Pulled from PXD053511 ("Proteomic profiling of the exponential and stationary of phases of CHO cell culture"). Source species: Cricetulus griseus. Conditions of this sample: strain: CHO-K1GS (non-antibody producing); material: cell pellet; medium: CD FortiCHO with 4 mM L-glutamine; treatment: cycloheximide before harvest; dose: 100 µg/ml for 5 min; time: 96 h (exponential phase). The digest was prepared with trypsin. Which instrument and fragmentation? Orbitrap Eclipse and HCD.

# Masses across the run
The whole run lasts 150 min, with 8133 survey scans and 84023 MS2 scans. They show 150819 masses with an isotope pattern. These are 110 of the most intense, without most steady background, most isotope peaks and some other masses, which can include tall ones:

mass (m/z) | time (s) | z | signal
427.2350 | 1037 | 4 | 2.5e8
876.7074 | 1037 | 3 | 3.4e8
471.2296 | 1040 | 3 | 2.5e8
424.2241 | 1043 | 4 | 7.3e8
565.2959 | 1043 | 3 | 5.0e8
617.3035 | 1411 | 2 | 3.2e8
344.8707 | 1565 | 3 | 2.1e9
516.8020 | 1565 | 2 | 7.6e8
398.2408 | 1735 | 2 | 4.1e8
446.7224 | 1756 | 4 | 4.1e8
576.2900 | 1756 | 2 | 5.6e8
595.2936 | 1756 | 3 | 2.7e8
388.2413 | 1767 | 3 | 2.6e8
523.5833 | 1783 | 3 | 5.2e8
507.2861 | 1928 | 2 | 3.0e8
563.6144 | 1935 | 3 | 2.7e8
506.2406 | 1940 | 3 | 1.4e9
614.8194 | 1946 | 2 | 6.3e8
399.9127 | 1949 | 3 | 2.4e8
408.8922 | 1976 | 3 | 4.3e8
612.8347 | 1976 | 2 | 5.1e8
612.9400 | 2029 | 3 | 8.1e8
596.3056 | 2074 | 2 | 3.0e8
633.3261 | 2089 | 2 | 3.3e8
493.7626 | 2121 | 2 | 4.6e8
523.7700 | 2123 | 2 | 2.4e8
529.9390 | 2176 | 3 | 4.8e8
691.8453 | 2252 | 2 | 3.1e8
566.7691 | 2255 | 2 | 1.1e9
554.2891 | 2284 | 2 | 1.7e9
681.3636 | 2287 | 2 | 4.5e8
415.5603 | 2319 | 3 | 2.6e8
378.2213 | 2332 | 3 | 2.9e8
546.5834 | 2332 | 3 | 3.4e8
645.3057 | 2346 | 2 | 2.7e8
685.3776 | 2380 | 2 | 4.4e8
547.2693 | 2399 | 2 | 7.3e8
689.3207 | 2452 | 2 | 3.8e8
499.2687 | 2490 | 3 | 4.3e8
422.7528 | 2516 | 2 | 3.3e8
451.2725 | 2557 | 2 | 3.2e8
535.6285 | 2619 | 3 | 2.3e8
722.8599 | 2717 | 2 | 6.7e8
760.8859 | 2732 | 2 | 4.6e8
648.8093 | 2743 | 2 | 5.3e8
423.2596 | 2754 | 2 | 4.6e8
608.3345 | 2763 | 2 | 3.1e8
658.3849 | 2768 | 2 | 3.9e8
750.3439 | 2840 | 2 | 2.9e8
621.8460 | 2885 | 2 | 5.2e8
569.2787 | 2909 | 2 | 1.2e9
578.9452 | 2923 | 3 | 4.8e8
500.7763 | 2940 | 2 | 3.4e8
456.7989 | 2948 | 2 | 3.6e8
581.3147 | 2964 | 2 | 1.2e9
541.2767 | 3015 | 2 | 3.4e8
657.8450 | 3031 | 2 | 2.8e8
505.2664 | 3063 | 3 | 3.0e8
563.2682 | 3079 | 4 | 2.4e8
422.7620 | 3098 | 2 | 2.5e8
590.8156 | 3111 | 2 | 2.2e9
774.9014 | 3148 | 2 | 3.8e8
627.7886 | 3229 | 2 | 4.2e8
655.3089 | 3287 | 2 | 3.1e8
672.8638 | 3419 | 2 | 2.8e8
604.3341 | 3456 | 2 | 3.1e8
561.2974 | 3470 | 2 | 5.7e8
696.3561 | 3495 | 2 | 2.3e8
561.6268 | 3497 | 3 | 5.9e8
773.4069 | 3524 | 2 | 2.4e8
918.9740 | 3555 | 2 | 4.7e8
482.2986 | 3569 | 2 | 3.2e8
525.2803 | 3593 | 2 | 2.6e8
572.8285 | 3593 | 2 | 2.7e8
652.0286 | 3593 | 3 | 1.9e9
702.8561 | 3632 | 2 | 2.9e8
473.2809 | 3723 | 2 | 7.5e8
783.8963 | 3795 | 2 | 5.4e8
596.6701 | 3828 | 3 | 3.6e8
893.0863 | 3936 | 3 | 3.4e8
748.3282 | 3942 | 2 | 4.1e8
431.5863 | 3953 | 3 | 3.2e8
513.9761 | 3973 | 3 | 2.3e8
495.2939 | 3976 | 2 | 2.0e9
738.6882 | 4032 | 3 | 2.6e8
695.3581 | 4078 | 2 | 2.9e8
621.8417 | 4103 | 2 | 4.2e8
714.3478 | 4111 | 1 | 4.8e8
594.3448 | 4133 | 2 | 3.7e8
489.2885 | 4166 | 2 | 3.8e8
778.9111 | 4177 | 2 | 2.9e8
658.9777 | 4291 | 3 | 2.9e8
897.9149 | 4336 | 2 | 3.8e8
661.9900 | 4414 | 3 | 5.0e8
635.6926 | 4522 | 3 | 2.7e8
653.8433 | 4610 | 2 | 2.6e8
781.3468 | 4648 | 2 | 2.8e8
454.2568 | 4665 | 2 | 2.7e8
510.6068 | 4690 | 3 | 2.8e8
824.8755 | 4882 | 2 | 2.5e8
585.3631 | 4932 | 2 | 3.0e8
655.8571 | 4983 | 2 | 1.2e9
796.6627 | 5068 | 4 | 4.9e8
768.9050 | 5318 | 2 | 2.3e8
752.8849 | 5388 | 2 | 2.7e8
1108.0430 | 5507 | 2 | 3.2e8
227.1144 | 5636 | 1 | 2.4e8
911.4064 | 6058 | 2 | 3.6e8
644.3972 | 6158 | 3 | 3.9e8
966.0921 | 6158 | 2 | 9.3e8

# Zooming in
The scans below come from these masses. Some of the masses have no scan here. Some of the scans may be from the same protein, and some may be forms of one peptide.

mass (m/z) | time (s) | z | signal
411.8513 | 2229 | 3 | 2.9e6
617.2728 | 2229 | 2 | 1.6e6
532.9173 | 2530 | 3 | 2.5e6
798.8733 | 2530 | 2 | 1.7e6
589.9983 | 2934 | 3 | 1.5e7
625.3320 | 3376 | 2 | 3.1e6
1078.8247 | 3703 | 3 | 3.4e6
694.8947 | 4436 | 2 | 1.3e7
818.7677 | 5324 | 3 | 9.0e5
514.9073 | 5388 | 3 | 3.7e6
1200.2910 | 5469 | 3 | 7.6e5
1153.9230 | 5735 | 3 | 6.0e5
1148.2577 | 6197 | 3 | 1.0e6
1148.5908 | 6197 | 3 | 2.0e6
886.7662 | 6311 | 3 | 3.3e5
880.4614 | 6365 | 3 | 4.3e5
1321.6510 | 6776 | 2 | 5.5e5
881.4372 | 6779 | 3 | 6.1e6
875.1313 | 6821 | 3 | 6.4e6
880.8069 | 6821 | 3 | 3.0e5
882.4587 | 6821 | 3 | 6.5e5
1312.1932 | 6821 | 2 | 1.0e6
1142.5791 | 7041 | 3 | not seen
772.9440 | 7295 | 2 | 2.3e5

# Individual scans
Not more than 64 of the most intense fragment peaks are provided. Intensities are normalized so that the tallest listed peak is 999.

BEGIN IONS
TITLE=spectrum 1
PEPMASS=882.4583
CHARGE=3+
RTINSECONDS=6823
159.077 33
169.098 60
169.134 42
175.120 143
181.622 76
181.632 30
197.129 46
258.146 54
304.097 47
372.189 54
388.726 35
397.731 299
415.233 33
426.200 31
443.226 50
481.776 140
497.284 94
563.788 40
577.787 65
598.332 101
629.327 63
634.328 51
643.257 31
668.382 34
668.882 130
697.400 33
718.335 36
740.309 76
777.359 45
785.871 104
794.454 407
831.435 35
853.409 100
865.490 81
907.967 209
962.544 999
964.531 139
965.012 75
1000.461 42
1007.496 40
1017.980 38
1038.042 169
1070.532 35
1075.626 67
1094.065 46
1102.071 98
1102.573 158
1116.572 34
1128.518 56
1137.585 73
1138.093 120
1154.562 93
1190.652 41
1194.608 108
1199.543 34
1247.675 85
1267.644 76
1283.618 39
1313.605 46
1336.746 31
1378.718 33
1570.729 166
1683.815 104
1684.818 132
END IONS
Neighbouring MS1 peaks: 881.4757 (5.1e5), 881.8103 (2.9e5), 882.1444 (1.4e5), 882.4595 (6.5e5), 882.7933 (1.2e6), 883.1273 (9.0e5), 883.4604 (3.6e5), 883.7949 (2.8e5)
Peak assignments: none made
Candidates, best first: unassigned

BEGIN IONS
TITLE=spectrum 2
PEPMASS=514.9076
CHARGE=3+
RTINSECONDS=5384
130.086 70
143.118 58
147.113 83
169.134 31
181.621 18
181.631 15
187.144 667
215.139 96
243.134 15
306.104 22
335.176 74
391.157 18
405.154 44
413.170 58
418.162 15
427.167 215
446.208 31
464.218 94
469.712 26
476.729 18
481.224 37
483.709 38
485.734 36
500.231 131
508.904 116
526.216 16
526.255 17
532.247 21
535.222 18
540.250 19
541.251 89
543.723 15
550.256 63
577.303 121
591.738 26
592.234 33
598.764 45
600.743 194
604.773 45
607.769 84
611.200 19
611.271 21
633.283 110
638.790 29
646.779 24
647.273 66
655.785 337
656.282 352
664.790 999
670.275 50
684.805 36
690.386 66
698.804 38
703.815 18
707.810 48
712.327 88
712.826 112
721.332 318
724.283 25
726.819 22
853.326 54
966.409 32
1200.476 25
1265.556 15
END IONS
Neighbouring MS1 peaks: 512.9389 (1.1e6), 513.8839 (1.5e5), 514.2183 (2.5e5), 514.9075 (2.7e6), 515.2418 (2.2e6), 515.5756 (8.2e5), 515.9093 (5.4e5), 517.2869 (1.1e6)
Peak assignments: none made
Candidates, best first: not identified

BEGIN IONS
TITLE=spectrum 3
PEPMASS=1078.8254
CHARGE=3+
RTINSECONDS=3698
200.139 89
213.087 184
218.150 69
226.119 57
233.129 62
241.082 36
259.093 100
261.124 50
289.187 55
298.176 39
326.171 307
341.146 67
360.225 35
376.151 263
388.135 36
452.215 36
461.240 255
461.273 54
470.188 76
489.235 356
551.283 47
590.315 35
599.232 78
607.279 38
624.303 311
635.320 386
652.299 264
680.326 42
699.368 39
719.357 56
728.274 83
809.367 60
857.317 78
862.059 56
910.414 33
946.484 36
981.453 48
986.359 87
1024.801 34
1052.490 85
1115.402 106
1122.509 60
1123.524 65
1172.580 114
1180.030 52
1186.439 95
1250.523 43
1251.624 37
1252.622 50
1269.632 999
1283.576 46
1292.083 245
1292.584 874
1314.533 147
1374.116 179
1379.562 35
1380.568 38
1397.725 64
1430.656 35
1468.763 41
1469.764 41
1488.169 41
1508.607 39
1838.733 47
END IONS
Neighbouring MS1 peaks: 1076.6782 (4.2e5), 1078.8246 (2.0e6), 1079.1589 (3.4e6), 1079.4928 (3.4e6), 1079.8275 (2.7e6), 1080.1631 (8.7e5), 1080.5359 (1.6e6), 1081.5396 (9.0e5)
Peak assignments: y2-H2O = 200.139, internal PD = 213.087, y2 = 218.150, internal PQ = 226.119, a2 = 233.129, internal EE-H2O = 241.082, internal EE = 259.093, b2 = 261.124, y3 = 289.187, internal PDL = 326.171, internal PQD = 341.146, y4 = 360.225, b3 = 376.151, internal EEE = 388.135, internal PPEQ = 452.215, a4 = 461.240, y5 = 461.273, internal PQDE = 470.188, b4 = 489.235, internal PPEQV = 551.283, y6 = 590.315, internal PQDEE = 599.232, a5 = 624.303, y12^2 = 635.320, b5 = 652.299, internal PPEQVE = 680.326, y13^2 = 699.368, y7 = 719.357, internal PQDEEE = 728.274, y9 = 946.484, y11 = 1172.580, b10 = 1250.523, y12-H2O = 1251.624, y12-H2O iso1 = 1252.622, y12 = 1269.632, y23-NH3^2 = 1283.576, y23^2 = 1292.083, b11 = 1379.562, b11 iso1 = 1380.568, y13 = 1397.725, y14 = 1468.763, y14 iso1 = 1469.764, b12 = 1508.607
Candidates, best first:
1. YPDLYPQDEEEEEEAKPPEQVEETAAAK (near certain, 99%)
From: Mitochondrial intermembrane space import and assembly protein 40 (LOC113834404, A0A8C2MEM5)

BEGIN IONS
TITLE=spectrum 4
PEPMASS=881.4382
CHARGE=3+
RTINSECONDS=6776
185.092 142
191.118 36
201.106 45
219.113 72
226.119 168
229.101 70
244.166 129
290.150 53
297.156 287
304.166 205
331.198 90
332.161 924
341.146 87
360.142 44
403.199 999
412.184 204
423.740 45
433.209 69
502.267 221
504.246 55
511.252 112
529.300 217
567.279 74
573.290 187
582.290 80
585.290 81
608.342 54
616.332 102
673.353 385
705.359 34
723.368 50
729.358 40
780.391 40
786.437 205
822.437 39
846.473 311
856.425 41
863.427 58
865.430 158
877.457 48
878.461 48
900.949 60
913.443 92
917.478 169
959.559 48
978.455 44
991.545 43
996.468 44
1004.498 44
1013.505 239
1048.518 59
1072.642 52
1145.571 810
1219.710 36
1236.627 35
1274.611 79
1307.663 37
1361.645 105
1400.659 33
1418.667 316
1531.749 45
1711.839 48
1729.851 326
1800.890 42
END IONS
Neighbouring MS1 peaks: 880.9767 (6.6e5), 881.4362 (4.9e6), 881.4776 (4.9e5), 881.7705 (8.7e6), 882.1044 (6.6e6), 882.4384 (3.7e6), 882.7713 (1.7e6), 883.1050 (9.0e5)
Peak assignments: b2 = 185.092, internal AF-CO = 191.118, internal PM-CO = 201.106, internal AF = 219.113, internal PQ = 226.119, internal PM = 229.101, y2 = 244.166, internal AFA = 290.150, internal PQA = 297.156, a3 = 304.166, y3 = 331.198, b3 = 332.161, internal DPQ = 341.146, internal PMM = 360.142, b4 = 403.199, internal DPQA = 412.184, internal FAVD = 433.209, b5 = 502.267, y5 = 529.300, y11^2 = 573.290, internal PTLGSE = 585.290, internal PQAPTL = 608.342, y6 = 616.332, y7 = 673.353, y8 = 786.437, y17-H2O^2 = 856.425, y17^2 = 865.430, y18^2 = 900.949, b9 = 913.443, y9 = 917.478, y20-H2O^2 = 1004.498, y20^2 = 1013.505, y10 = 1048.518, y11 = 1145.571, y12 = 1274.611, y13 = 1361.645, y14-H2O = 1400.659, y14 = 1418.667, y15 = 1531.749, y17-H2O = 1711.839, y17 = 1729.851, y18 = 1800.890
Candidates, best first:
1. (ac)-AAFAVDPQAPTLGSEPMMLGSPTSPK (near certain, 99%)
From: Nucleoporin NUP53 (Nup35, G3H8H1)
Probable co-eluting peptide: ESVNYLESQQNMFLIPASFSPLK, 3+, precursor 881.45. Ions: y8 = 846.473, y9 = 959.559, y10 = 1072.642, y11 = 1219.710

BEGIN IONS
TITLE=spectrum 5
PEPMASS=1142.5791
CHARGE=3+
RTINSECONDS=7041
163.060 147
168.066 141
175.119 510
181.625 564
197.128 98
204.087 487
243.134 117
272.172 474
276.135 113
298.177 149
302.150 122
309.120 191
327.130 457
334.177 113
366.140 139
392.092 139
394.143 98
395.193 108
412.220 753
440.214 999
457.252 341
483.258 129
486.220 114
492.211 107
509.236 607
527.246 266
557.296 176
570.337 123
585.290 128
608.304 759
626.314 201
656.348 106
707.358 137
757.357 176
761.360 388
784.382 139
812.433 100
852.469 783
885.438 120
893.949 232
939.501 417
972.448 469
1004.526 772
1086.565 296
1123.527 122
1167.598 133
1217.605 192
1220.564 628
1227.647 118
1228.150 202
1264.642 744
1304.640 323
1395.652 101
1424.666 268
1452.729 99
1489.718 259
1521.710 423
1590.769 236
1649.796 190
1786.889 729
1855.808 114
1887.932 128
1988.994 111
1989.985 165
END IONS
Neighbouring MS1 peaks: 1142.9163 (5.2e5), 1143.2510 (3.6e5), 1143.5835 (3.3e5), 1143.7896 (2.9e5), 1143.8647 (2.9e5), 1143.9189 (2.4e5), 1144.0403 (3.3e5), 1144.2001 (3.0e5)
Peak assignments: y1 = 175.119, internal PV = 197.128, y2 = 272.172, internal SPL = 298.177, b3-H2O = 309.120, b3 = 327.130, y6-NH3^2 = 334.177, a4 = 412.220, b4 = 440.214, y4 = 457.252, internal PVTGQ = 483.258, b5-H2O = 509.236, b5 = 527.246, y5 = 570.337, b6-H2O = 608.304, b6 = 626.314, b7 = 757.357, y8 = 852.469, y17-NH3^2 = 885.438, y17^2 = 893.949, y9 = 939.501, b9 = 972.448, y10 = 1086.565, y11 = 1217.605, y24^2 = 1227.647, y24^2 iso1 = 1228.150, y12 = 1304.640, y14 = 1489.718, y15 = 1590.769, y17 = 1786.889, y18 = 1887.932, y19 = 1988.994, y19 iso1 = 1989.985
Candidates, best first:
1. (pyro)-QTNISVMQSPLVGVTTPVTGQSMFSPANIGQPR (near certain, 99%)
From: Nucleoporin NUP53 (Nup35, G3H8H1)

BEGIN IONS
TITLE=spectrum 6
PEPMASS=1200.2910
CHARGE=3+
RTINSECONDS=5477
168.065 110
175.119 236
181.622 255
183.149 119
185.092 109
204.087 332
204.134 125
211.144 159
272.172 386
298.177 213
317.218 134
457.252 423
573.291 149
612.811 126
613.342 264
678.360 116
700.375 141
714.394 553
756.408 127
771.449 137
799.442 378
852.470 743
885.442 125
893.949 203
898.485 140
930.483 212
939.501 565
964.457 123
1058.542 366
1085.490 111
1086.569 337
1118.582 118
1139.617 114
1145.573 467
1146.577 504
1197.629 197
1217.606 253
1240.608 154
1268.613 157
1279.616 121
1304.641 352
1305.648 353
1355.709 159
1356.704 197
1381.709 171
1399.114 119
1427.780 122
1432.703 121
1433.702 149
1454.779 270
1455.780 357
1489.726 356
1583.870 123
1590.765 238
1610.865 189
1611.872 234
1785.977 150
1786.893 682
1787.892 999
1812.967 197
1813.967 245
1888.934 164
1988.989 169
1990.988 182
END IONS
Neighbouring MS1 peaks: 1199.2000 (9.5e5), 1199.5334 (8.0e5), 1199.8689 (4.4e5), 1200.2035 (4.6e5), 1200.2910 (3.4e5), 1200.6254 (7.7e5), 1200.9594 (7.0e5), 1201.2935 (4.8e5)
Relative to scan 5, the neutral mass is about 173.14 Da heavier. The peaks in common include that scan's y10, y11, y12, y14, y15, y17, y17^2 and y19. Shifted by that mass: that scan's b4 to 613.342 (b5 here), b5 to 700.375 (b6 here), b6 to 799.442 (b7 here), b7 to 930.483 (b8 here), b9 to 1145.573 (b10 here).
Peak assignments: y1 = 175.119, internal PL-CO = 183.149, internal SP = 185.092, internal PL = 211.144, y2 = 272.172, internal SPL = 298.177, y4 = 457.252, b10^2 = 573.291, b11-H2O^2 = 612.811, b5 = 613.342, b12^2 = 678.360, b6 = 700.375, b14^2 = 756.408, a7 = 771.449, b7 = 799.442, y8 = 852.470, y17-NH3^2 = 885.442, y17^2 = 893.949, b8 = 930.483, y9 = 939.501, b9 = 1058.542, y10 = 1086.569, b10 = 1145.573, b10 iso1 = 1146.577, y11 = 1217.606, y12 = 1304.641, y12 iso1 = 1305.648, b12 = 1355.709, b12 iso1 = 1356.704, y13 = 1432.703, y13 iso1 = 1433.702, b13 = 1454.779, b13 iso1 = 1455.780, y14 = 1489.726, y15 = 1590.765, b15 = 1610.865, b15 iso1 = 1611.872, y17 = 1786.893, y17 iso1 = 1787.892, b17 = 1812.967, b17 iso1 = 1813.967, y19 = 1988.989
Candidates, best first:
1. RQTNISVMQSPLVGVTTPVTGQSMFSPANIGQPR (near certain, 99%)
From: Nucleoporin NUP53 (Nup35, G3H8H1)

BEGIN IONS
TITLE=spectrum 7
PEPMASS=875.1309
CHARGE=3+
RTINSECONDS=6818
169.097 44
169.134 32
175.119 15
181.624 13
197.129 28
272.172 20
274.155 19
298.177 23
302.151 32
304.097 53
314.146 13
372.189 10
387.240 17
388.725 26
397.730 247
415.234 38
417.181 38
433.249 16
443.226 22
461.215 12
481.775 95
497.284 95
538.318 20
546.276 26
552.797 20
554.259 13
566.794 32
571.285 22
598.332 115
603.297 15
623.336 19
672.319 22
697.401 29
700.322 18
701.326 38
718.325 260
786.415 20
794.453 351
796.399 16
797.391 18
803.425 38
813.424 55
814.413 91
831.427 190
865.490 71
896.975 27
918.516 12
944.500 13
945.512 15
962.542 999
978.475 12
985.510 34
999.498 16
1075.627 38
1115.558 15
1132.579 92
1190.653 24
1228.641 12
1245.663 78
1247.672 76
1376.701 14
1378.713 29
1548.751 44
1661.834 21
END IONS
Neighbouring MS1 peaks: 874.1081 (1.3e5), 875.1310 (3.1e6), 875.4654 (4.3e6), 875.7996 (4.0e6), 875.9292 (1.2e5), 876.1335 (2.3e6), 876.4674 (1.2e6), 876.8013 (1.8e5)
Peak assignments: internal PA = 169.097, internal PV-CO = 169.134, y1 = 175.119, internal PV = 197.129, y2 = 272.172, internal PVT = 298.177, internal PGF = 302.151, internal MGD = 304.097, internal NAQ = 314.146, b4 = 372.189, y7-H2O^2 = 388.725, y7^2 = 397.730, internal FLPG = 415.234, internal LMGD = 417.181, y8^2 = 433.249, b5 = 443.226, internal NAQF = 461.215, y9^2 = 481.775, y4 = 497.284, y10^2 = 538.318, internal PGFLM = 546.276, b6-NH3 = 554.259, b6 = 571.285, y5 = 598.332, internal PGFLMG = 603.297, y6 = 697.401, b7-NH3 = 701.326, y7 = 794.453, b8-H2O = 813.424, b8-NH3 = 814.413, y8 = 865.490, y17^2 = 896.975, y9-NH3 = 945.512, y9 = 962.542, b10 = 985.510, y10 = 1075.627, b11-NH3 = 1115.558, b11 = 1132.579, y11 = 1190.653, b12-NH3 = 1228.641, b12 = 1245.663, y12 = 1247.672, b13 = 1376.701, y13 = 1378.713, b15 = 1548.751, b16 = 1661.834
Candidates, best first:
1. TGVNAQFLPGFLMGDLPAPVTPQPR (near certain, 99%)
From: Nucleoporin NUP53 (Nup35, G3H8H1)

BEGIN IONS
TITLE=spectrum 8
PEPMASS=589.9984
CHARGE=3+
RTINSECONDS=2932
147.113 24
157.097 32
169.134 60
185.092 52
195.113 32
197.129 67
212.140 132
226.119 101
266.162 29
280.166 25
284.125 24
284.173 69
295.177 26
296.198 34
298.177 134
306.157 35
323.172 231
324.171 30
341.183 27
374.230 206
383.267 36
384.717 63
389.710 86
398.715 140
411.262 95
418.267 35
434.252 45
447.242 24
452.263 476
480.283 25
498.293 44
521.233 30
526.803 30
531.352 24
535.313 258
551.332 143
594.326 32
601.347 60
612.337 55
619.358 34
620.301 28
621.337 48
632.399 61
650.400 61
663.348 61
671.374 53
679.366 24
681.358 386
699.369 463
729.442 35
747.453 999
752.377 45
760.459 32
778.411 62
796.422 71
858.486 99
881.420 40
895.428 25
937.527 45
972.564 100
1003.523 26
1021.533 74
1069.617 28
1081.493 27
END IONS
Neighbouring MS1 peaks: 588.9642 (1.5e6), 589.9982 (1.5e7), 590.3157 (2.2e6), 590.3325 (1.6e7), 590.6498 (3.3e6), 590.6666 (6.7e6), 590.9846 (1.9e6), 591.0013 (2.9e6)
Peak assignments: y1 = 147.113, a2 = 157.097, internal PV-CO = 169.134, b2 = 185.092, internal PP = 195.113, internal PV = 197.129, internal PQ = 226.119, y2-H2O = 266.162, b3-H2O = 280.166, y2 = 284.173, internal PVV = 296.198, b3 = 298.177, internal PAH = 306.157, internal PPQ = 323.172, y7^2 = 374.230, a4 = 383.267, b4 = 411.262, y4-H2O = 434.252, y4 = 452.263, b5-H2O = 480.283, b5 = 498.293, y10-NH3^2 = 526.803, y10^2 = 535.313, y5 = 551.332, b7-H2O = 594.326, internal PVVPAH = 601.347, b7 = 612.337, y6 = 650.400, a8 = 671.374, y14^2 = 679.366, b8-H2O = 681.358, b8 = 699.369, y7 = 747.453, b9-H2O = 778.411, b9 = 796.422, y8-NH3 = 858.486, y9 = 972.564, b11-H2O = 1003.523, b11 = 1021.533, y10 = 1069.617
Candidates, best first:
1. SPLLSGGSPPQPVVPAHK (very likely, 90%)
2. PSLLSGGSPPQPVVPAHK (long shot, 10%)
The peaks leave doubt about the order of one residue pair.
From: Nucleoporin NUP53 (Nup35, G3H8H1)
Probable co-eluting peptide: VAIHEAMEQQTISIAK, 3+, precursor 590.32. Ions: y4 = 418.267, y5 = 531.352, b6 = 621.337, y6 = 632.399, b7 = 752.377, y7 = 760.459, b8 = 881.420

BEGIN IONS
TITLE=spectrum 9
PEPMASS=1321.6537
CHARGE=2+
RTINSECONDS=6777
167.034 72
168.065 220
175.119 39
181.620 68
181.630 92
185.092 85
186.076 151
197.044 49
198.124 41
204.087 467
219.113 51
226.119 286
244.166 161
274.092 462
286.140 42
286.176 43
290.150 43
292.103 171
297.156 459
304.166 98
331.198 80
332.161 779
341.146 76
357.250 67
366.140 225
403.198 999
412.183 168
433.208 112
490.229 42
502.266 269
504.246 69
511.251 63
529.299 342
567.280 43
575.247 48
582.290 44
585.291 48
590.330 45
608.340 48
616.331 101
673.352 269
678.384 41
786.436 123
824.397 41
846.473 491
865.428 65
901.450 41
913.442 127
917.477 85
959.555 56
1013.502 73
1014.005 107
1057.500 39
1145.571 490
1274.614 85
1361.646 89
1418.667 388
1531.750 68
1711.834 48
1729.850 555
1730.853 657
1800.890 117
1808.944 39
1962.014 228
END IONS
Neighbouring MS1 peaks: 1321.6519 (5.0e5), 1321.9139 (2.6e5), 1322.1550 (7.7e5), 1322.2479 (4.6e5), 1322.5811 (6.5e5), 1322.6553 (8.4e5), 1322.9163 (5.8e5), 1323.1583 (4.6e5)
Same neutral mass as scan 4, in a different charge state and at about the same time. Shared peaks include scan 4's y12, y13, y14, y15, y17, y17^2, y18 and y20^2.
Peak assignments: b2 = 185.092, internal PQ-CO = 198.124, internal AF = 219.113, internal PQ = 226.119, y2 = 244.166, internal AVD = 286.140, internal AFA = 290.150, internal PQA = 297.156, a3 = 304.166, y3 = 331.198, b3 = 332.161, internal DPQ = 341.146, b4 = 403.198, internal DPQA = 412.183, internal FAVD = 433.208, b5 = 502.266, y5 = 529.299, internal PTLGSE = 585.291, internal PQAPTL = 608.340, y6 = 616.331, y7 = 673.352, y8 = 786.436, b8-H2O = 824.397, y17^2 = 865.428, b9 = 913.442, y9 = 917.477, y20^2 = 1013.502, y20^2 iso1 = 1014.005, y11 = 1145.571, y12 = 1274.614, y13 = 1361.646, y14 = 1418.667, y15 = 1531.750, y17-H2O = 1711.834, y17 = 1729.850, y17 iso1 = 1730.853, y18 = 1800.890
Candidates, best first:
1. (ac)-AAFAVDPQAPTLGSEPMMLGSPTSPK (near certain, 99%)
From: Nucleoporin NUP53 (Nup35, G3H8H1)
Probable co-eluting peptide: ESVNYLESQQNMFLIPASFSPLK, 2+, precursor 1321.67. Ions: y3 = 357.250, y6 = 678.384, y8 = 846.473, y9 = 959.555

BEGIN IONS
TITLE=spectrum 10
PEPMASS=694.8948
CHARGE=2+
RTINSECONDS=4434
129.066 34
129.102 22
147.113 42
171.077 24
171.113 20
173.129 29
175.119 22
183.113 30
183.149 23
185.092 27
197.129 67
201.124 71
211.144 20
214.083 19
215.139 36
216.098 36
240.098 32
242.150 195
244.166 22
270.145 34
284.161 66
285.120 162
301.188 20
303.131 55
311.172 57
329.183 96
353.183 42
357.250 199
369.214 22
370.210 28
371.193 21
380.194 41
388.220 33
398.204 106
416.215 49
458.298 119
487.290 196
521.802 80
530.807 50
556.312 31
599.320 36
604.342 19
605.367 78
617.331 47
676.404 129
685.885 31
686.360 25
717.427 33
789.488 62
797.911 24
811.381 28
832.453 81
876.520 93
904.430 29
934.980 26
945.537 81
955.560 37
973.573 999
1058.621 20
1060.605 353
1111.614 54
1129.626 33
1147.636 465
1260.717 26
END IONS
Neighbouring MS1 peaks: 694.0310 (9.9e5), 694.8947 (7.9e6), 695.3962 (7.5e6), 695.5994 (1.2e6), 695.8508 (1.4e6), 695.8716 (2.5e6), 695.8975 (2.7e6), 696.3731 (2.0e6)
Peak assignments: b2 = 129.066, y1-H2O = 129.102, y1 = 147.113, internal LS-CO = 173.129, internal LS-H2O = 183.113, internal PI-CO = 183.149, internal SP = 185.092, internal LS = 201.124, internal PI = 211.144, b3 = 242.150, a4 = 301.188, b4-H2O = 311.172, b4 = 329.183, y3 = 357.250, internal PSLA = 369.214, a5 = 388.220, b5-H2O = 398.204, b5 = 416.215, y4 = 458.298, y9^2 = 487.290, y10-H2O^2 = 521.802, y10^2 = 530.807, y5 = 605.367, internal PSLAFT = 617.331, y6 = 676.404, p-H2O^2 = 685.885, y7 = 789.488, y8 = 876.520, y9-H2O = 955.560, y9 = 973.573, y10 = 1060.605, y11-H2O = 1129.626, y11 = 1147.636, y12 = 1260.717
Candidates, best first:
1. GALSSPSLAFTPIK (near certain, 99%)
From: Nucleoporin NUP53 (Nup35, G3H8H1)

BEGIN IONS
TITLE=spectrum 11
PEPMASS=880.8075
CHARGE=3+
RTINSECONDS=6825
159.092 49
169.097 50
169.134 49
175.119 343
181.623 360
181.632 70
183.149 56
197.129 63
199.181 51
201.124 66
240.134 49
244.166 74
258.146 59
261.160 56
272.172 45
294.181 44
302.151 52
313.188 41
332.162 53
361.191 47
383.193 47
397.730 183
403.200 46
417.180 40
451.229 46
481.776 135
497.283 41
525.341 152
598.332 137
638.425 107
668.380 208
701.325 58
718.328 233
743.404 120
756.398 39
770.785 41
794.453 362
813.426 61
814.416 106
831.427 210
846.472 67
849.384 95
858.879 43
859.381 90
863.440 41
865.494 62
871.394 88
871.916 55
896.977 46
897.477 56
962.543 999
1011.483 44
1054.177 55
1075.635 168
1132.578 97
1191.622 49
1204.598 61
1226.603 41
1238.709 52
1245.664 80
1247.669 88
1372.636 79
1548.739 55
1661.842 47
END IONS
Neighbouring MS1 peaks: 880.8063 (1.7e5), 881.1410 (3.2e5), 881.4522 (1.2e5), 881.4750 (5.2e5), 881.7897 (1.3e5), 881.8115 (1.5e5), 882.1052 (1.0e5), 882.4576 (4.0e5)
Peak assignments: internal PA = 169.097, internal PV-CO = 169.134, y1 = 175.119, internal PV = 197.129, internal VT = 201.124, b3-H2O = 240.134, b3 = 258.146, internal FL = 261.160, y2 = 272.172, internal PGF = 302.151, internal GDLP = 383.193, y7^2 = 397.730, y9^2 = 481.776, y4 = 497.283, y5 = 598.332, b7-NH3 = 701.325, y7 = 794.453, b8-H2O = 813.426, b8-NH3 = 814.416, y8 = 865.494, y9 = 962.543, y10 = 1075.635, b11 = 1132.578, y22^2 = 1191.622, b12 = 1245.664, y12 = 1247.669
Candidates, best first:
1. TGVNAQFLPGFLM(ox)GDLPAPVTPQPR as its M+1 isotope (very likely, 90%)
From: Nucleoporin NUP53 (Nup35, G3H8H1)

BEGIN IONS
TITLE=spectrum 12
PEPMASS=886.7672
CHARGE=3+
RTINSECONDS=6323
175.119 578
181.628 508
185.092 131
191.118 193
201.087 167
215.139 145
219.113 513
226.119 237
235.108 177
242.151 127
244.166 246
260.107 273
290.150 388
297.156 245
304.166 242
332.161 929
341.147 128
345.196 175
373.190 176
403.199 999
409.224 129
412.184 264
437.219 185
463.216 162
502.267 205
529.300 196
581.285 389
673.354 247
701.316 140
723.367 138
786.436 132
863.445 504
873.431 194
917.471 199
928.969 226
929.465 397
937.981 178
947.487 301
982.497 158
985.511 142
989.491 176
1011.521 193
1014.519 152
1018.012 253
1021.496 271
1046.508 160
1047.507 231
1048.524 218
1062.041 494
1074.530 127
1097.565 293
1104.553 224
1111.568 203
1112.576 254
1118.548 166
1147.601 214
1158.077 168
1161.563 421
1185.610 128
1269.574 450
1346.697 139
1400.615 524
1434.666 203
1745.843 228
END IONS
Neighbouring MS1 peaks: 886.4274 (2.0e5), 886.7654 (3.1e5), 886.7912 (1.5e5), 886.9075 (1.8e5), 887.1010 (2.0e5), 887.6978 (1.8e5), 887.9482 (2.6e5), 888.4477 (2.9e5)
Against scan 9, this peptide measures about 15.99 Da heavier. The peaks in common include that scan's b3, b4, b5, y2, y5, y7, y8 and y9. Shifted by that mass, divided by the ion's charge: scan 9's y11 to 1161.563, y14 to 1434.666, y17 to 1745.843, y17^2 to 873.431, y20^2 to 1021.496.
Peak assignments: b2 = 185.092, y2 = 244.166, internal AFA = 290.150, internal PQA = 297.156, a3 = 304.166, b3 = 332.161, internal DPQ = 341.147, b4 = 403.199, internal DPQA = 412.184, b5 = 502.267, y5 = 529.300, y11^2 = 581.285, y7 = 673.354, y8 = 786.436, y17^2 = 873.431, y9 = 917.471, y20^2 = 1021.496, y10-H2O = 1046.508, y11-CH4SO = 1097.565, y11 = 1161.563, y14 = 1434.666, y17 = 1745.843
Candidates, best first:
1. (ac)-AAFAVDPQAPTLGSEPM(ox)MLGSPTSPK (very likely, 90%)
2. (ac)-AAFAVDPQAPTLGSEPMM(ox)LGSPTSPK (long shot, 10%)
The peaks do not settle the modification site.
From: Nucleoporin NUP53 (Nup35, G3H8H1)

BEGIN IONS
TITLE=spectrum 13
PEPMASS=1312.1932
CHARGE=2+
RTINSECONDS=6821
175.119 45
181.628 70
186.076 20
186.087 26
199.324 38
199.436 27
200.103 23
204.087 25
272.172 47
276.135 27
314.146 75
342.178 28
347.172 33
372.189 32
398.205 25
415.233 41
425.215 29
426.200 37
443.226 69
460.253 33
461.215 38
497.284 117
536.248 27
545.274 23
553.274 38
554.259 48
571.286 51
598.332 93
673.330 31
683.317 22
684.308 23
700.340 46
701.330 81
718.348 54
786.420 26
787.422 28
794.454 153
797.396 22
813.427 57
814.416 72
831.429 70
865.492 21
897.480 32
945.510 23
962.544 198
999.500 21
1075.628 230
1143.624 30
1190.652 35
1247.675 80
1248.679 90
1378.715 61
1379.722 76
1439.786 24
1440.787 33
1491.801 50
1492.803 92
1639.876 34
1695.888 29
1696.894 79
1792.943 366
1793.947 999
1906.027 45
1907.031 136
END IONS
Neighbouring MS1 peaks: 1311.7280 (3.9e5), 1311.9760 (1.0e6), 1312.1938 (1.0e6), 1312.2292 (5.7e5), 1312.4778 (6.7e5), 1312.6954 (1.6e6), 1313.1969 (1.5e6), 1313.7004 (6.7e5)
Same neutral mass as scan 7, in a different charge state and at about the same time. Recurring here: that scan's y5, y7, y8, y9, y10, y11, y12 and y13.
Peak assignments: y1 = 175.119, internal NA = 186.087, internal AQ = 200.103, y2 = 272.172, internal QF = 276.135, internal NAQ = 314.146, internal GVNA = 342.178, internal AQF = 347.172, b4 = 372.189, a5 = 415.233, b5-H2O = 425.215, b5-NH3 = 426.200, b5 = 443.226, internal AQFL = 460.253, internal NAQF = 461.215, y4 = 497.284, b6-H2O = 553.274, b6-NH3 = 554.259, b6 = 571.286, y5 = 598.332, b7-H2O = 700.340, b7-NH3 = 701.330, b7 = 718.348, y7 = 794.454, b8-H2O = 813.427, b8-NH3 = 814.416, b8 = 831.429, y8 = 865.492, y9-NH3 = 945.510, y9 = 962.544, y10 = 1075.628, y11 = 1190.652, y12 = 1247.675, y12 iso1 = 1248.679, y13 = 1378.715, y13 iso1 = 1379.722, y14 = 1491.801, y16 = 1695.888, y17 = 1792.943, y18 = 1906.027
Candidates, best first:
1. TGVNAQFLPGFLMGDLPAPVTPQPR (near certain, 99%)
From: Nucleoporin NUP53 (Nup35, G3H8H1)

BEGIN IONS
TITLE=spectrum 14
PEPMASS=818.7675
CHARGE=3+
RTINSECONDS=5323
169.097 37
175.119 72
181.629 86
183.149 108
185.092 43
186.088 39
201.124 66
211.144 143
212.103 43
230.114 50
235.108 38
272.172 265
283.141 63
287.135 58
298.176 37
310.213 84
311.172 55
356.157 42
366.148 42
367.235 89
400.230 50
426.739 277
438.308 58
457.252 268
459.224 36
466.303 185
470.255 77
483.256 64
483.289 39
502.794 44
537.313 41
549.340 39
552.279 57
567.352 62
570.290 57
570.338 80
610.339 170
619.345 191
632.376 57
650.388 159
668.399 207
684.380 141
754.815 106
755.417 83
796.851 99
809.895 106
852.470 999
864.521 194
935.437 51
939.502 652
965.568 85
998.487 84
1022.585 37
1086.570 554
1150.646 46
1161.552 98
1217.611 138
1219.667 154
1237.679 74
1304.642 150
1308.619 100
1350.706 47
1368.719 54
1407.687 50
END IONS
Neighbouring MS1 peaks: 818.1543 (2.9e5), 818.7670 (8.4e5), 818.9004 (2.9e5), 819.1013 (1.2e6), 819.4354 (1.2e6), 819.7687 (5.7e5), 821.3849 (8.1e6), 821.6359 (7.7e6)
Relative to scan 6, the neutral mass is about 1144.57 Da lighter. Recurring here: scan 6's y1, y2, y4, y8, y9, y10, y11 and y12. Moved by the same mass: that scan's b12 to 211.144 (b2 here), b13 to 310.213 (b3 here), b15 to 466.303 (b5 here), b17 to 668.399 (b7 here).
Peak assignments: internal PA = 169.097, y1 = 175.119, a2 = 183.149, internal SP = 185.092, internal GQ = 186.088, internal VT = 201.124, b2 = 211.144, internal FS = 235.108, y2 = 272.172, internal PAN = 283.141, internal TGQ = 287.135, internal TPV = 298.176, b3 = 310.213, internal SMF = 366.148, b4 = 367.235, y3 = 400.230, y8^2 = 426.739, a5 = 438.308, y4 = 457.252, b5 = 466.303, y9^2 = 470.255, internal PVTGQ = 483.256, b6-H2O = 549.340, b6 = 567.352, internal PVTGQS = 570.290, y5 = 570.338, b7-H2O = 650.388, b7 = 668.399, y6 = 684.380, y7 = 755.417, y8 = 852.470, b9 = 864.521, y9 = 939.502, b10 = 965.568, b11 = 1022.585, y10 = 1086.570, b12 = 1150.646, y11 = 1217.611, b13-H2O = 1219.667, b13 = 1237.679, y12 = 1304.642, b14-H2O = 1350.706, b14 = 1368.719
Candidates, best first:
1. PLVGVTTPVTGQSMFSPANIGQPR (near certain, 99%)
From: Nucleoporin NUP53 (Nup35, G3H8H1)

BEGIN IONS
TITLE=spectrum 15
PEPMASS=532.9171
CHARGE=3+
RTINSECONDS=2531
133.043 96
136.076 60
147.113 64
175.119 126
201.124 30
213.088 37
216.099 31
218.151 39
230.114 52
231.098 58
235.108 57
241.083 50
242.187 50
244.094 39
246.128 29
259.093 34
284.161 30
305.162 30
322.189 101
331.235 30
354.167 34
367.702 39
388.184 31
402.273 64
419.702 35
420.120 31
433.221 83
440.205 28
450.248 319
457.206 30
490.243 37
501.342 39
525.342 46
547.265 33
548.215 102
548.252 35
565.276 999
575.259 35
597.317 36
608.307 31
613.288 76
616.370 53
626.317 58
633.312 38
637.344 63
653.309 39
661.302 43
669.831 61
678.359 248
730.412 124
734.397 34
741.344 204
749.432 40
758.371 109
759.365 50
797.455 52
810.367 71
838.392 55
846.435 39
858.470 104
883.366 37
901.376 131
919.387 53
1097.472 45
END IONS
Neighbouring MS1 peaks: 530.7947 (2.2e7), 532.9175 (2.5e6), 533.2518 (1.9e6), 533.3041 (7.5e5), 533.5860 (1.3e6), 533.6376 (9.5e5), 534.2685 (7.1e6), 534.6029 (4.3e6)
Peak assignments: C(cam) immonium = 133.043, y1 = 175.119, internal DQ-CO = 216.099, a2 = 231.098, b2-H2O = 241.083, internal IK = 242.187, internal DQ = 244.094, b2 = 259.093, y2-NH3 = 305.162, y2 = 322.189, b3-H2O = 354.167, internal KGSD = 388.184, y6^2 = 419.702, internal GSDC(cam) = 420.120, y3-NH3 = 433.221, y3 = 450.248, y4-H2O = 547.265, y4-NH3 = 548.252, y4 = 565.276, y10^2 = 613.288, b6-H2O = 626.317, y11^2 = 669.831, y5 = 678.359, b7-H2O = 741.344, y6 = 838.392, b8-H2O = 901.376, b8 = 919.387, y9 = 1097.472
Candidates, best first:
1. EEIKGSDC(cam)IDQFR (near certain, 99%)
From: Mitochondrial intermembrane space import and assembly protein 40 (LOC113834404, A0A8C2MEM5)

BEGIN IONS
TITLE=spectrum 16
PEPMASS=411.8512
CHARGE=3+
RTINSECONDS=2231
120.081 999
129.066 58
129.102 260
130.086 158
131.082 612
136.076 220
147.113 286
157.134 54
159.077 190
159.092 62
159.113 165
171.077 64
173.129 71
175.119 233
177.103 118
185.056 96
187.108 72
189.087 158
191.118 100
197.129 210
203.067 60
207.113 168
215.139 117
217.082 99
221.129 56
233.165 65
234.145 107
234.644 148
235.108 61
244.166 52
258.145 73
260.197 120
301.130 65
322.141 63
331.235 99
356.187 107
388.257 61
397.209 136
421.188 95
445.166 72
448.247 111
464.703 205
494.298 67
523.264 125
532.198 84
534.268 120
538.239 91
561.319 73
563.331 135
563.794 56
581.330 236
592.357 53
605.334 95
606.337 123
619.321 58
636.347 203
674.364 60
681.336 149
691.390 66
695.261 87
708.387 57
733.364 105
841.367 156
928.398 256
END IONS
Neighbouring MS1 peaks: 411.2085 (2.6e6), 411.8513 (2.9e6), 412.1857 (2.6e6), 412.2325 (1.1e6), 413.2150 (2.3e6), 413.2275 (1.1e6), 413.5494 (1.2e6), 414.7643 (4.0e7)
Peak assignments: F immonium = 120.081, y1-H2O = 129.102, y1-NH3 = 130.086, a2 = 131.082, Y immonium = 136.076, y1 = 147.113, b2 = 159.077, internal FS-CO = 207.113, y2 = 234.145, internal FS = 235.108, internal HY = 301.130, y3 = 397.209, y6^2 = 421.188, internal C(cam)FH = 445.166, y7^2 = 464.703, internal SC(cam)FH = 532.198, y4 = 534.268, y8^2 = 538.239, y5 = 681.336, y6 = 841.367, y7 = 928.398
Candidates, best first:
1. SAFSC(cam)FHYSK (near certain, 99%)
From: Mitochondrial intermembrane space import and assembly protein 40 (LOC113834404, A0A8C2MEM5)

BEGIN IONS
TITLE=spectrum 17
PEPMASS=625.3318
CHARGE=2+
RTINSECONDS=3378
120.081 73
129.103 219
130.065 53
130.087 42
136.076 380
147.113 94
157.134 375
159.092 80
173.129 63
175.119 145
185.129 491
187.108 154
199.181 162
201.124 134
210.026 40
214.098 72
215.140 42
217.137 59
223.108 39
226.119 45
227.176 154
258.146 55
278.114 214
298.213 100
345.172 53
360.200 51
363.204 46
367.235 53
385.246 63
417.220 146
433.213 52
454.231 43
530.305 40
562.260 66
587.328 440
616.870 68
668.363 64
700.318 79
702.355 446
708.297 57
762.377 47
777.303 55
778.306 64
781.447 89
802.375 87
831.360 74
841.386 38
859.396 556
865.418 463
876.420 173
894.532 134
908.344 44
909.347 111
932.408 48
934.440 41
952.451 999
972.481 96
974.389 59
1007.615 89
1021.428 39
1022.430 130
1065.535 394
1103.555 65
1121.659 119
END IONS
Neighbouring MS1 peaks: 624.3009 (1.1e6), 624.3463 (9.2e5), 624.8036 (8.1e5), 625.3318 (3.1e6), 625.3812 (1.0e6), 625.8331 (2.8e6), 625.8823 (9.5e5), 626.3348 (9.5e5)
Peak assignments: Y immonium = 136.076, a2 = 157.134, internal LS-CO = 173.129, y1 = 175.119, b2 = 185.129, internal LL-CO = 199.181, internal LS = 201.124, internal LL = 227.176, b3 = 298.213, b4-H2O = 367.235, b4 = 385.246, y3 = 417.220, y7^2 = 433.213, y4 = 530.305, y5 = 587.328, y6 = 702.355, y7 = 865.418, y8-H2O = 934.440, y8 = 952.451, y9 = 1065.535
Candidates, best first:
1. ALLSYDGINQR (near certain, 99%)
From: Mammalian ependymin-related protein 1 (I79_001595, G3GV64)
Probable co-eluting peptide: GGYIGSTYFER, 2+, precursor 625.30. Ions: b3 = 278.114, y6 = 802.375, y7 = 859.396, y8 = 972.481

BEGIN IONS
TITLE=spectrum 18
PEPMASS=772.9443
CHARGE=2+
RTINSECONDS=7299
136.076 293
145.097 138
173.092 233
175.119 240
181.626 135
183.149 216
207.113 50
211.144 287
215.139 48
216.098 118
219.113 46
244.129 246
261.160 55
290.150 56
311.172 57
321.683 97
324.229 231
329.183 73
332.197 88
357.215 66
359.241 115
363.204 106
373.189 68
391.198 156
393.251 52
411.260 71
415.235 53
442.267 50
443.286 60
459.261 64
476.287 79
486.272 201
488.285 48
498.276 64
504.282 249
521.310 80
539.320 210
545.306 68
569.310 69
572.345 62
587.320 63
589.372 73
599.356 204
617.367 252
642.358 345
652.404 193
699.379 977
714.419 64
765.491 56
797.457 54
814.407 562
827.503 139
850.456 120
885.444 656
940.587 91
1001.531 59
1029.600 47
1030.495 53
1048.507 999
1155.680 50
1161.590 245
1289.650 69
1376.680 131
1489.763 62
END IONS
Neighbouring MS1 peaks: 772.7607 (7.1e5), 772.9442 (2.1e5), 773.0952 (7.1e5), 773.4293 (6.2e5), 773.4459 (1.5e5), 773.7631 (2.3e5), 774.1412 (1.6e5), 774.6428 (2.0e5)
Peak assignments: none made
Candidates, best first: unassigned
A peptide near this m/z would explain some peaks: TAAFLLPILSQIYADGPGEALR, 3+, precursor 772.76. Ions: b2 = 173.092, y1 = 175.119, b3 = 244.129, y3 = 359.241, b4 = 391.198, y4 = 488.285, b5 = 504.282, y5 = 545.306, b6 = 617.367, y6 = 642.358, y7 = 699.379, b7 = 714.419, y8 = 814.407, b8 = 827.503, y9 = 885.444, b9 = 940.587, y10 = 1048.507, b11 = 1155.680, y11 = 1161.590, y12 = 1289.650, y13 = 1376.680, y14 = 1489.763

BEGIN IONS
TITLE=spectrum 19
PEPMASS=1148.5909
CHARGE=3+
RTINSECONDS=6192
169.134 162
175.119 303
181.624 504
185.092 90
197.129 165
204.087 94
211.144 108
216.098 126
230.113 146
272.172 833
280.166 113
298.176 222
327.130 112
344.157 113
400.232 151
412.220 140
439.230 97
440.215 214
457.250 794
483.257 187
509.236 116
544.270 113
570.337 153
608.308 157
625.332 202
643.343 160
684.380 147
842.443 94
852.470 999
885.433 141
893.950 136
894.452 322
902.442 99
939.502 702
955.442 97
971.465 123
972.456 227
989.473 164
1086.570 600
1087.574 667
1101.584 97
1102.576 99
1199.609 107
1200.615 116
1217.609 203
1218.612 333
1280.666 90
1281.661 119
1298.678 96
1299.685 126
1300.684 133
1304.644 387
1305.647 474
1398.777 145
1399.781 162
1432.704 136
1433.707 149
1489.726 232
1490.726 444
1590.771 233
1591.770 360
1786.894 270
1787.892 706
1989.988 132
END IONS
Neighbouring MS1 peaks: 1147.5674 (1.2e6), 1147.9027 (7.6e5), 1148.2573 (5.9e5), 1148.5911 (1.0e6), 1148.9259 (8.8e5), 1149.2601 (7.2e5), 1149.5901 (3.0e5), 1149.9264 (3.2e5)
Peak assignments: internal PV-CO = 169.134, y1 = 175.119, internal SP = 185.092, internal PV = 197.129, internal PL = 211.144, internal TN = 216.098, b2 = 230.113, y2 = 272.172, internal SPL-H2O = 280.166, internal SPL = 298.176, b3-NH3 = 327.130, b3 = 344.157, y3 = 400.232, b4-H2O = 439.230, b4-NH3 = 440.215, y4 = 457.250, internal PVTGQ = 483.257, b5 = 544.270, y5 = 570.337, b6-H2O = 625.332, b6 = 643.343, y6 = 684.380, y8 = 852.470, y17-NH3^2 = 885.433, y17^2 = 893.950, y17^2 iso1 = 894.452, b8 = 902.442, y9 = 939.502, b9-H2O = 971.465, b9 = 989.473, y10 = 1086.570, y10 iso1 = 1087.574, b11 = 1199.609, b11 iso1 = 1200.615, y11 = 1217.609, y11 iso1 = 1218.612, b12-H2O = 1280.666, b12-NH3 = 1281.661, b12 = 1298.678, b12 iso1 = 1299.685, b12 iso2 = 1300.684, y12 = 1304.644, y12 iso1 = 1305.647, y13 = 1432.704, y13 iso1 = 1433.707, y14 = 1489.726, y14 iso1 = 1490.726, y15 = 1590.771, y15 iso1 = 1591.770, y17 = 1786.894, y17 iso1 = 1787.892
Candidates, best first:
1. QTNISVMQSPLVGVTTPVTGQSMFSPANIGQPR as its M+1 isotope (near certain, 99%)
From: Nucleoporin NUP53 (Nup35, G3H8H1)

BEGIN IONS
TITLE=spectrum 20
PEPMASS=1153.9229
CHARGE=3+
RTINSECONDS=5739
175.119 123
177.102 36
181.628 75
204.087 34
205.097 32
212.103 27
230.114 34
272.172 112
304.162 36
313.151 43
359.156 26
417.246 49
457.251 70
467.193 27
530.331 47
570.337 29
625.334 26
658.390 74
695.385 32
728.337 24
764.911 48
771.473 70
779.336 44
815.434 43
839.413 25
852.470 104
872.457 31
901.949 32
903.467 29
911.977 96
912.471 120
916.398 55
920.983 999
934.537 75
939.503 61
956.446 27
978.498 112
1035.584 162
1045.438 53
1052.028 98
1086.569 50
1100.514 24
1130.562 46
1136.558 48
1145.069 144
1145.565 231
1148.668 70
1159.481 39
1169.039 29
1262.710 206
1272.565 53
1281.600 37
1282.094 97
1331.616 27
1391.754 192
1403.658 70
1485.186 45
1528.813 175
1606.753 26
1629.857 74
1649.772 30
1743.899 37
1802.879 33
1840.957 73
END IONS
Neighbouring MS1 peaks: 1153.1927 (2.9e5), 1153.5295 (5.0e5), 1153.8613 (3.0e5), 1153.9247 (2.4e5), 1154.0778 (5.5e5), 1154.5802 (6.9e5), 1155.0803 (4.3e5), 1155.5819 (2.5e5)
Peak assignments: y1 = 175.119, b2-H2O = 212.103, b2 = 230.114, y2 = 272.172, y4 = 457.251, y5 = 570.337, b6-H2O = 625.334, y8 = 852.470, y17^2 = 901.949, y9 = 939.503, y10 = 1086.569, y15 = 1606.753, y17 = 1802.879
Candidates, best first:
1. QTNISVMQSPLVGVTTPVTGQSM(ox)FSPANIGQPR as its M+1 isotope (very likely, 85%)
From: Nucleoporin NUP53 (Nup35, G3H8H1)

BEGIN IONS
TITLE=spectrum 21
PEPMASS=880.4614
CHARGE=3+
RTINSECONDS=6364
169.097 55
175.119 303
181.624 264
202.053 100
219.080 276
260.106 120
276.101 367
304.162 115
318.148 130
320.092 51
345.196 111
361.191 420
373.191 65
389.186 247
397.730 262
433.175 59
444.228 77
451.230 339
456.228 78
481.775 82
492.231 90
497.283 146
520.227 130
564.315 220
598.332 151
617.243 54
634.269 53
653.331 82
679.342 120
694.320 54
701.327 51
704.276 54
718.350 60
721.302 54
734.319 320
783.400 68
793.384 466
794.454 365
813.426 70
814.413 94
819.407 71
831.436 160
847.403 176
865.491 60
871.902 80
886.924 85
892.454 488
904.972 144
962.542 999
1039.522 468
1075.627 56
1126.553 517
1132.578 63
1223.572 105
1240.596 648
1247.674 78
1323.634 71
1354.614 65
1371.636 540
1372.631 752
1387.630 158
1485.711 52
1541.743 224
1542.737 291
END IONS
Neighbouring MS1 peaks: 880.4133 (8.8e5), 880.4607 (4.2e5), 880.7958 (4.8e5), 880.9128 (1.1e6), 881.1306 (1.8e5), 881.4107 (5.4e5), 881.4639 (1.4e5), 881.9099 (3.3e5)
Against scan 13, the neutral mass is about 15.99 Da heavier. Shared peaks include scan 13's y1, y4, y5, y7, y8, y9, y10 and y12.
Peak assignments: y1 = 175.119, internal LM(ox)G = 318.148, internal M(ox)GD = 320.092, y7^2 = 397.730, internal LM(ox)GD = 433.175, y9^2 = 481.775, y4 = 497.283, y5 = 598.332, b7-NH3 = 701.327, b7 = 718.350, y7 = 794.454, b8-H2O = 813.426, b8-NH3 = 814.413, b8 = 831.436, y8 = 865.491, y17^2 = 904.972, y9 = 962.542, y10 = 1075.627, b11 = 1132.578, y12 = 1247.674
Candidates, best first:
1. TGVNAQFLPGFLM(ox)GDLPAPVTPQPR (very likely, 90%)
From: Nucleoporin NUP53 (Nup35, G3H8H1)

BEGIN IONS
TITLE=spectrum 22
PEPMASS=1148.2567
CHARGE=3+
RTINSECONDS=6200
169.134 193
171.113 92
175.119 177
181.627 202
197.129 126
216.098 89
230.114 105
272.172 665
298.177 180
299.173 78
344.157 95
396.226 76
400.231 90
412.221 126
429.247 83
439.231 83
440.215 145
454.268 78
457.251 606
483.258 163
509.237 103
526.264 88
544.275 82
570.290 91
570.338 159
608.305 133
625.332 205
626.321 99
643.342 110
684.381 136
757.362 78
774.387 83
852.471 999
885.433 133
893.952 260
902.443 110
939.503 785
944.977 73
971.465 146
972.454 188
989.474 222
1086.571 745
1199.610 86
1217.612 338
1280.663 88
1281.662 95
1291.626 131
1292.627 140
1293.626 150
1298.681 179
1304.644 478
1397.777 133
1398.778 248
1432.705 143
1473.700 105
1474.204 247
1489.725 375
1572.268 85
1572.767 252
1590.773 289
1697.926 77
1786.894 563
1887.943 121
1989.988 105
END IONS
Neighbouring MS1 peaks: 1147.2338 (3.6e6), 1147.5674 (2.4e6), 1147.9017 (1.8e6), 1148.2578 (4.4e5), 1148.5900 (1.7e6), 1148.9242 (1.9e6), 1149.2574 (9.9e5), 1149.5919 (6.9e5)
Relative to scan 5, this peptide measures about 17.03 Da heavier. Recurring here: scan 5's y10, y11, y12, y14, y15, y17, y17^2 and y18. Shifted by that mass: scan 5's b3 to 344.157, b5 to 544.275, b6 to 643.342, b7 to 774.387, b9 to 989.474.
Peak assignments: internal PV-CO = 169.134, internal IG = 171.113, y1 = 175.119, internal PV = 197.129, internal TN = 216.098, b2 = 230.114, y2 = 272.172, internal SPL = 298.177, internal ANI = 299.173, b3 = 344.157, internal PANI = 396.226, y3 = 400.231, b4-H2O = 439.231, b4-NH3 = 440.215, y4 = 457.251, internal PVTGQ = 483.258, b5-H2O = 526.264, b5 = 544.275, internal PVTGQS = 570.290, y5 = 570.338, b6-H2O = 625.332, b6-NH3 = 626.321, b6 = 643.342, y6 = 684.381, b7-NH3 = 757.362, b7 = 774.387, y8 = 852.471, y17-NH3^2 = 885.433, y17^2 = 893.952, b8 = 902.443, y9 = 939.503, b9-H2O = 971.465, b9-NH3 = 972.454, b9 = 989.474, y10 = 1086.571, b11 = 1199.610, y11 = 1217.612, b12-H2O = 1280.663, b12-NH3 = 1281.662, b12 = 1298.681, y12 = 1304.644, y13 = 1432.705, y14 = 1489.725, y15-H2O = 1572.767, y15 = 1590.773, y17 = 1786.894, y18 = 1887.943
Candidates, best first:
1. QTNISVMQSPLVGVTTPVTGQSMFSPANIGQPR (near certain, 99%)
From: Nucleoporin NUP53 (Nup35, G3H8H1)

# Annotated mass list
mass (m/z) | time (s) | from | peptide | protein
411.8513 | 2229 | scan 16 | SAFSC(cam)FHYSK | Mitochondrial intermembrane space import and assembly protein 40 (A0A8C2MEM5)
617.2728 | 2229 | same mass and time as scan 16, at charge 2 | SAFSC(cam)FHYSK | Mitochondrial intermembrane space import and assembly protein 40 (A0A8C2MEM5)
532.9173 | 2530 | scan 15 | EEIKGSDC(cam)IDQFR | Mitochondrial intermembrane space import and assembly protein 40 (A0A8C2MEM5)
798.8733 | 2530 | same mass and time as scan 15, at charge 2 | EEIKGSDC(cam)IDQFR | Mitochondrial intermembrane space import and assembly protein 40 (A0A8C2MEM5)
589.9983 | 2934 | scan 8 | SPLLSGGSPPQPVVPAHK | Nup35
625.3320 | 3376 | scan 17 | ALLSYDGINQR | Mammalian ependymin-related protein 1 (G3GV64)
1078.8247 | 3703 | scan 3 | YPDLYPQDEEEEEEAKPPEQVEETAAAK | Mitochondrial intermembrane space import and assembly protein 40 (A0A8C2MEM5)
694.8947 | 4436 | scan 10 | GALSSPSLAFTPIK | Nup35
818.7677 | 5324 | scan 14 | PLVGVTTPVTGQSMFSPANIGQPR | Nup35
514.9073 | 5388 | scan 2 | unassigned | -
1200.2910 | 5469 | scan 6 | RQTNISVMQSPLVGVTTPVTGQSMFSPANIGQPR | Nup35
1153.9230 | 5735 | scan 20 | QTNISVMQSPLVGVTTPVTGQSM(ox)FSPANIGQPR as its M+1 isotope | Nup35
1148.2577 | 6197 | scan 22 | QTNISVMQSPLVGVTTPVTGQSMFSPANIGQPR | Nup35
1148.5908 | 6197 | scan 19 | QTNISVMQSPLVGVTTPVTGQSMFSPANIGQPR as its M+1 isotope | Nup35
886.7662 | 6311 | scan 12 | (ac)-AAFAVDPQAPTLGSEPM(ox)MLGSPTSPK (site uncertain) | Nup35
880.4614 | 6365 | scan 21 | TGVNAQFLPGFLM(ox)GDLPAPVTPQPR | Nup35
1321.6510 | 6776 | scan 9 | (ac)-AAFAVDPQAPTLGSEPMMLGSPTSPK | Nup35
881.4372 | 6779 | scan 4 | (ac)-AAFAVDPQAPTLGSEPMMLGSPTSPK | Nup35
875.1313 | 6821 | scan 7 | TGVNAQFLPGFLMGDLPAPVTPQPR | Nup35
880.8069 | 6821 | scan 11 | TGVNAQFLPGFLM(ox)GDLPAPVTPQPR as its M+1 isotope | Nup35
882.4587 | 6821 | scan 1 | unassigned | -
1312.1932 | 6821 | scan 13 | TGVNAQFLPGFLMGDLPAPVTPQPR | Nup35
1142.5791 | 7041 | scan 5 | (pyro)-QTNISVMQSPLVGVTTPVTGQSMFSPANIGQPR | Nup35
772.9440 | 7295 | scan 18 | unassigned | -

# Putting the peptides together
- Scans 3, 15 and 16: 3 peptides of Mitochondrial intermembrane space import and assembly protein 40 (LOC113834404, A0A8C2MEM5). These scans cover residues 70-92 and 101-128 of its 139 residues.
- Scans 4, 5, 6, 7, 8, 9, 10, 11, 12, 13, 14, 19, 20, 21 and 22: 7 peptides of Nucleoporin NUP53 (Nup35, G3H8H1). These scans cover residues 2-52, 66-83, 112-145 and 254-267 of its 324 residues.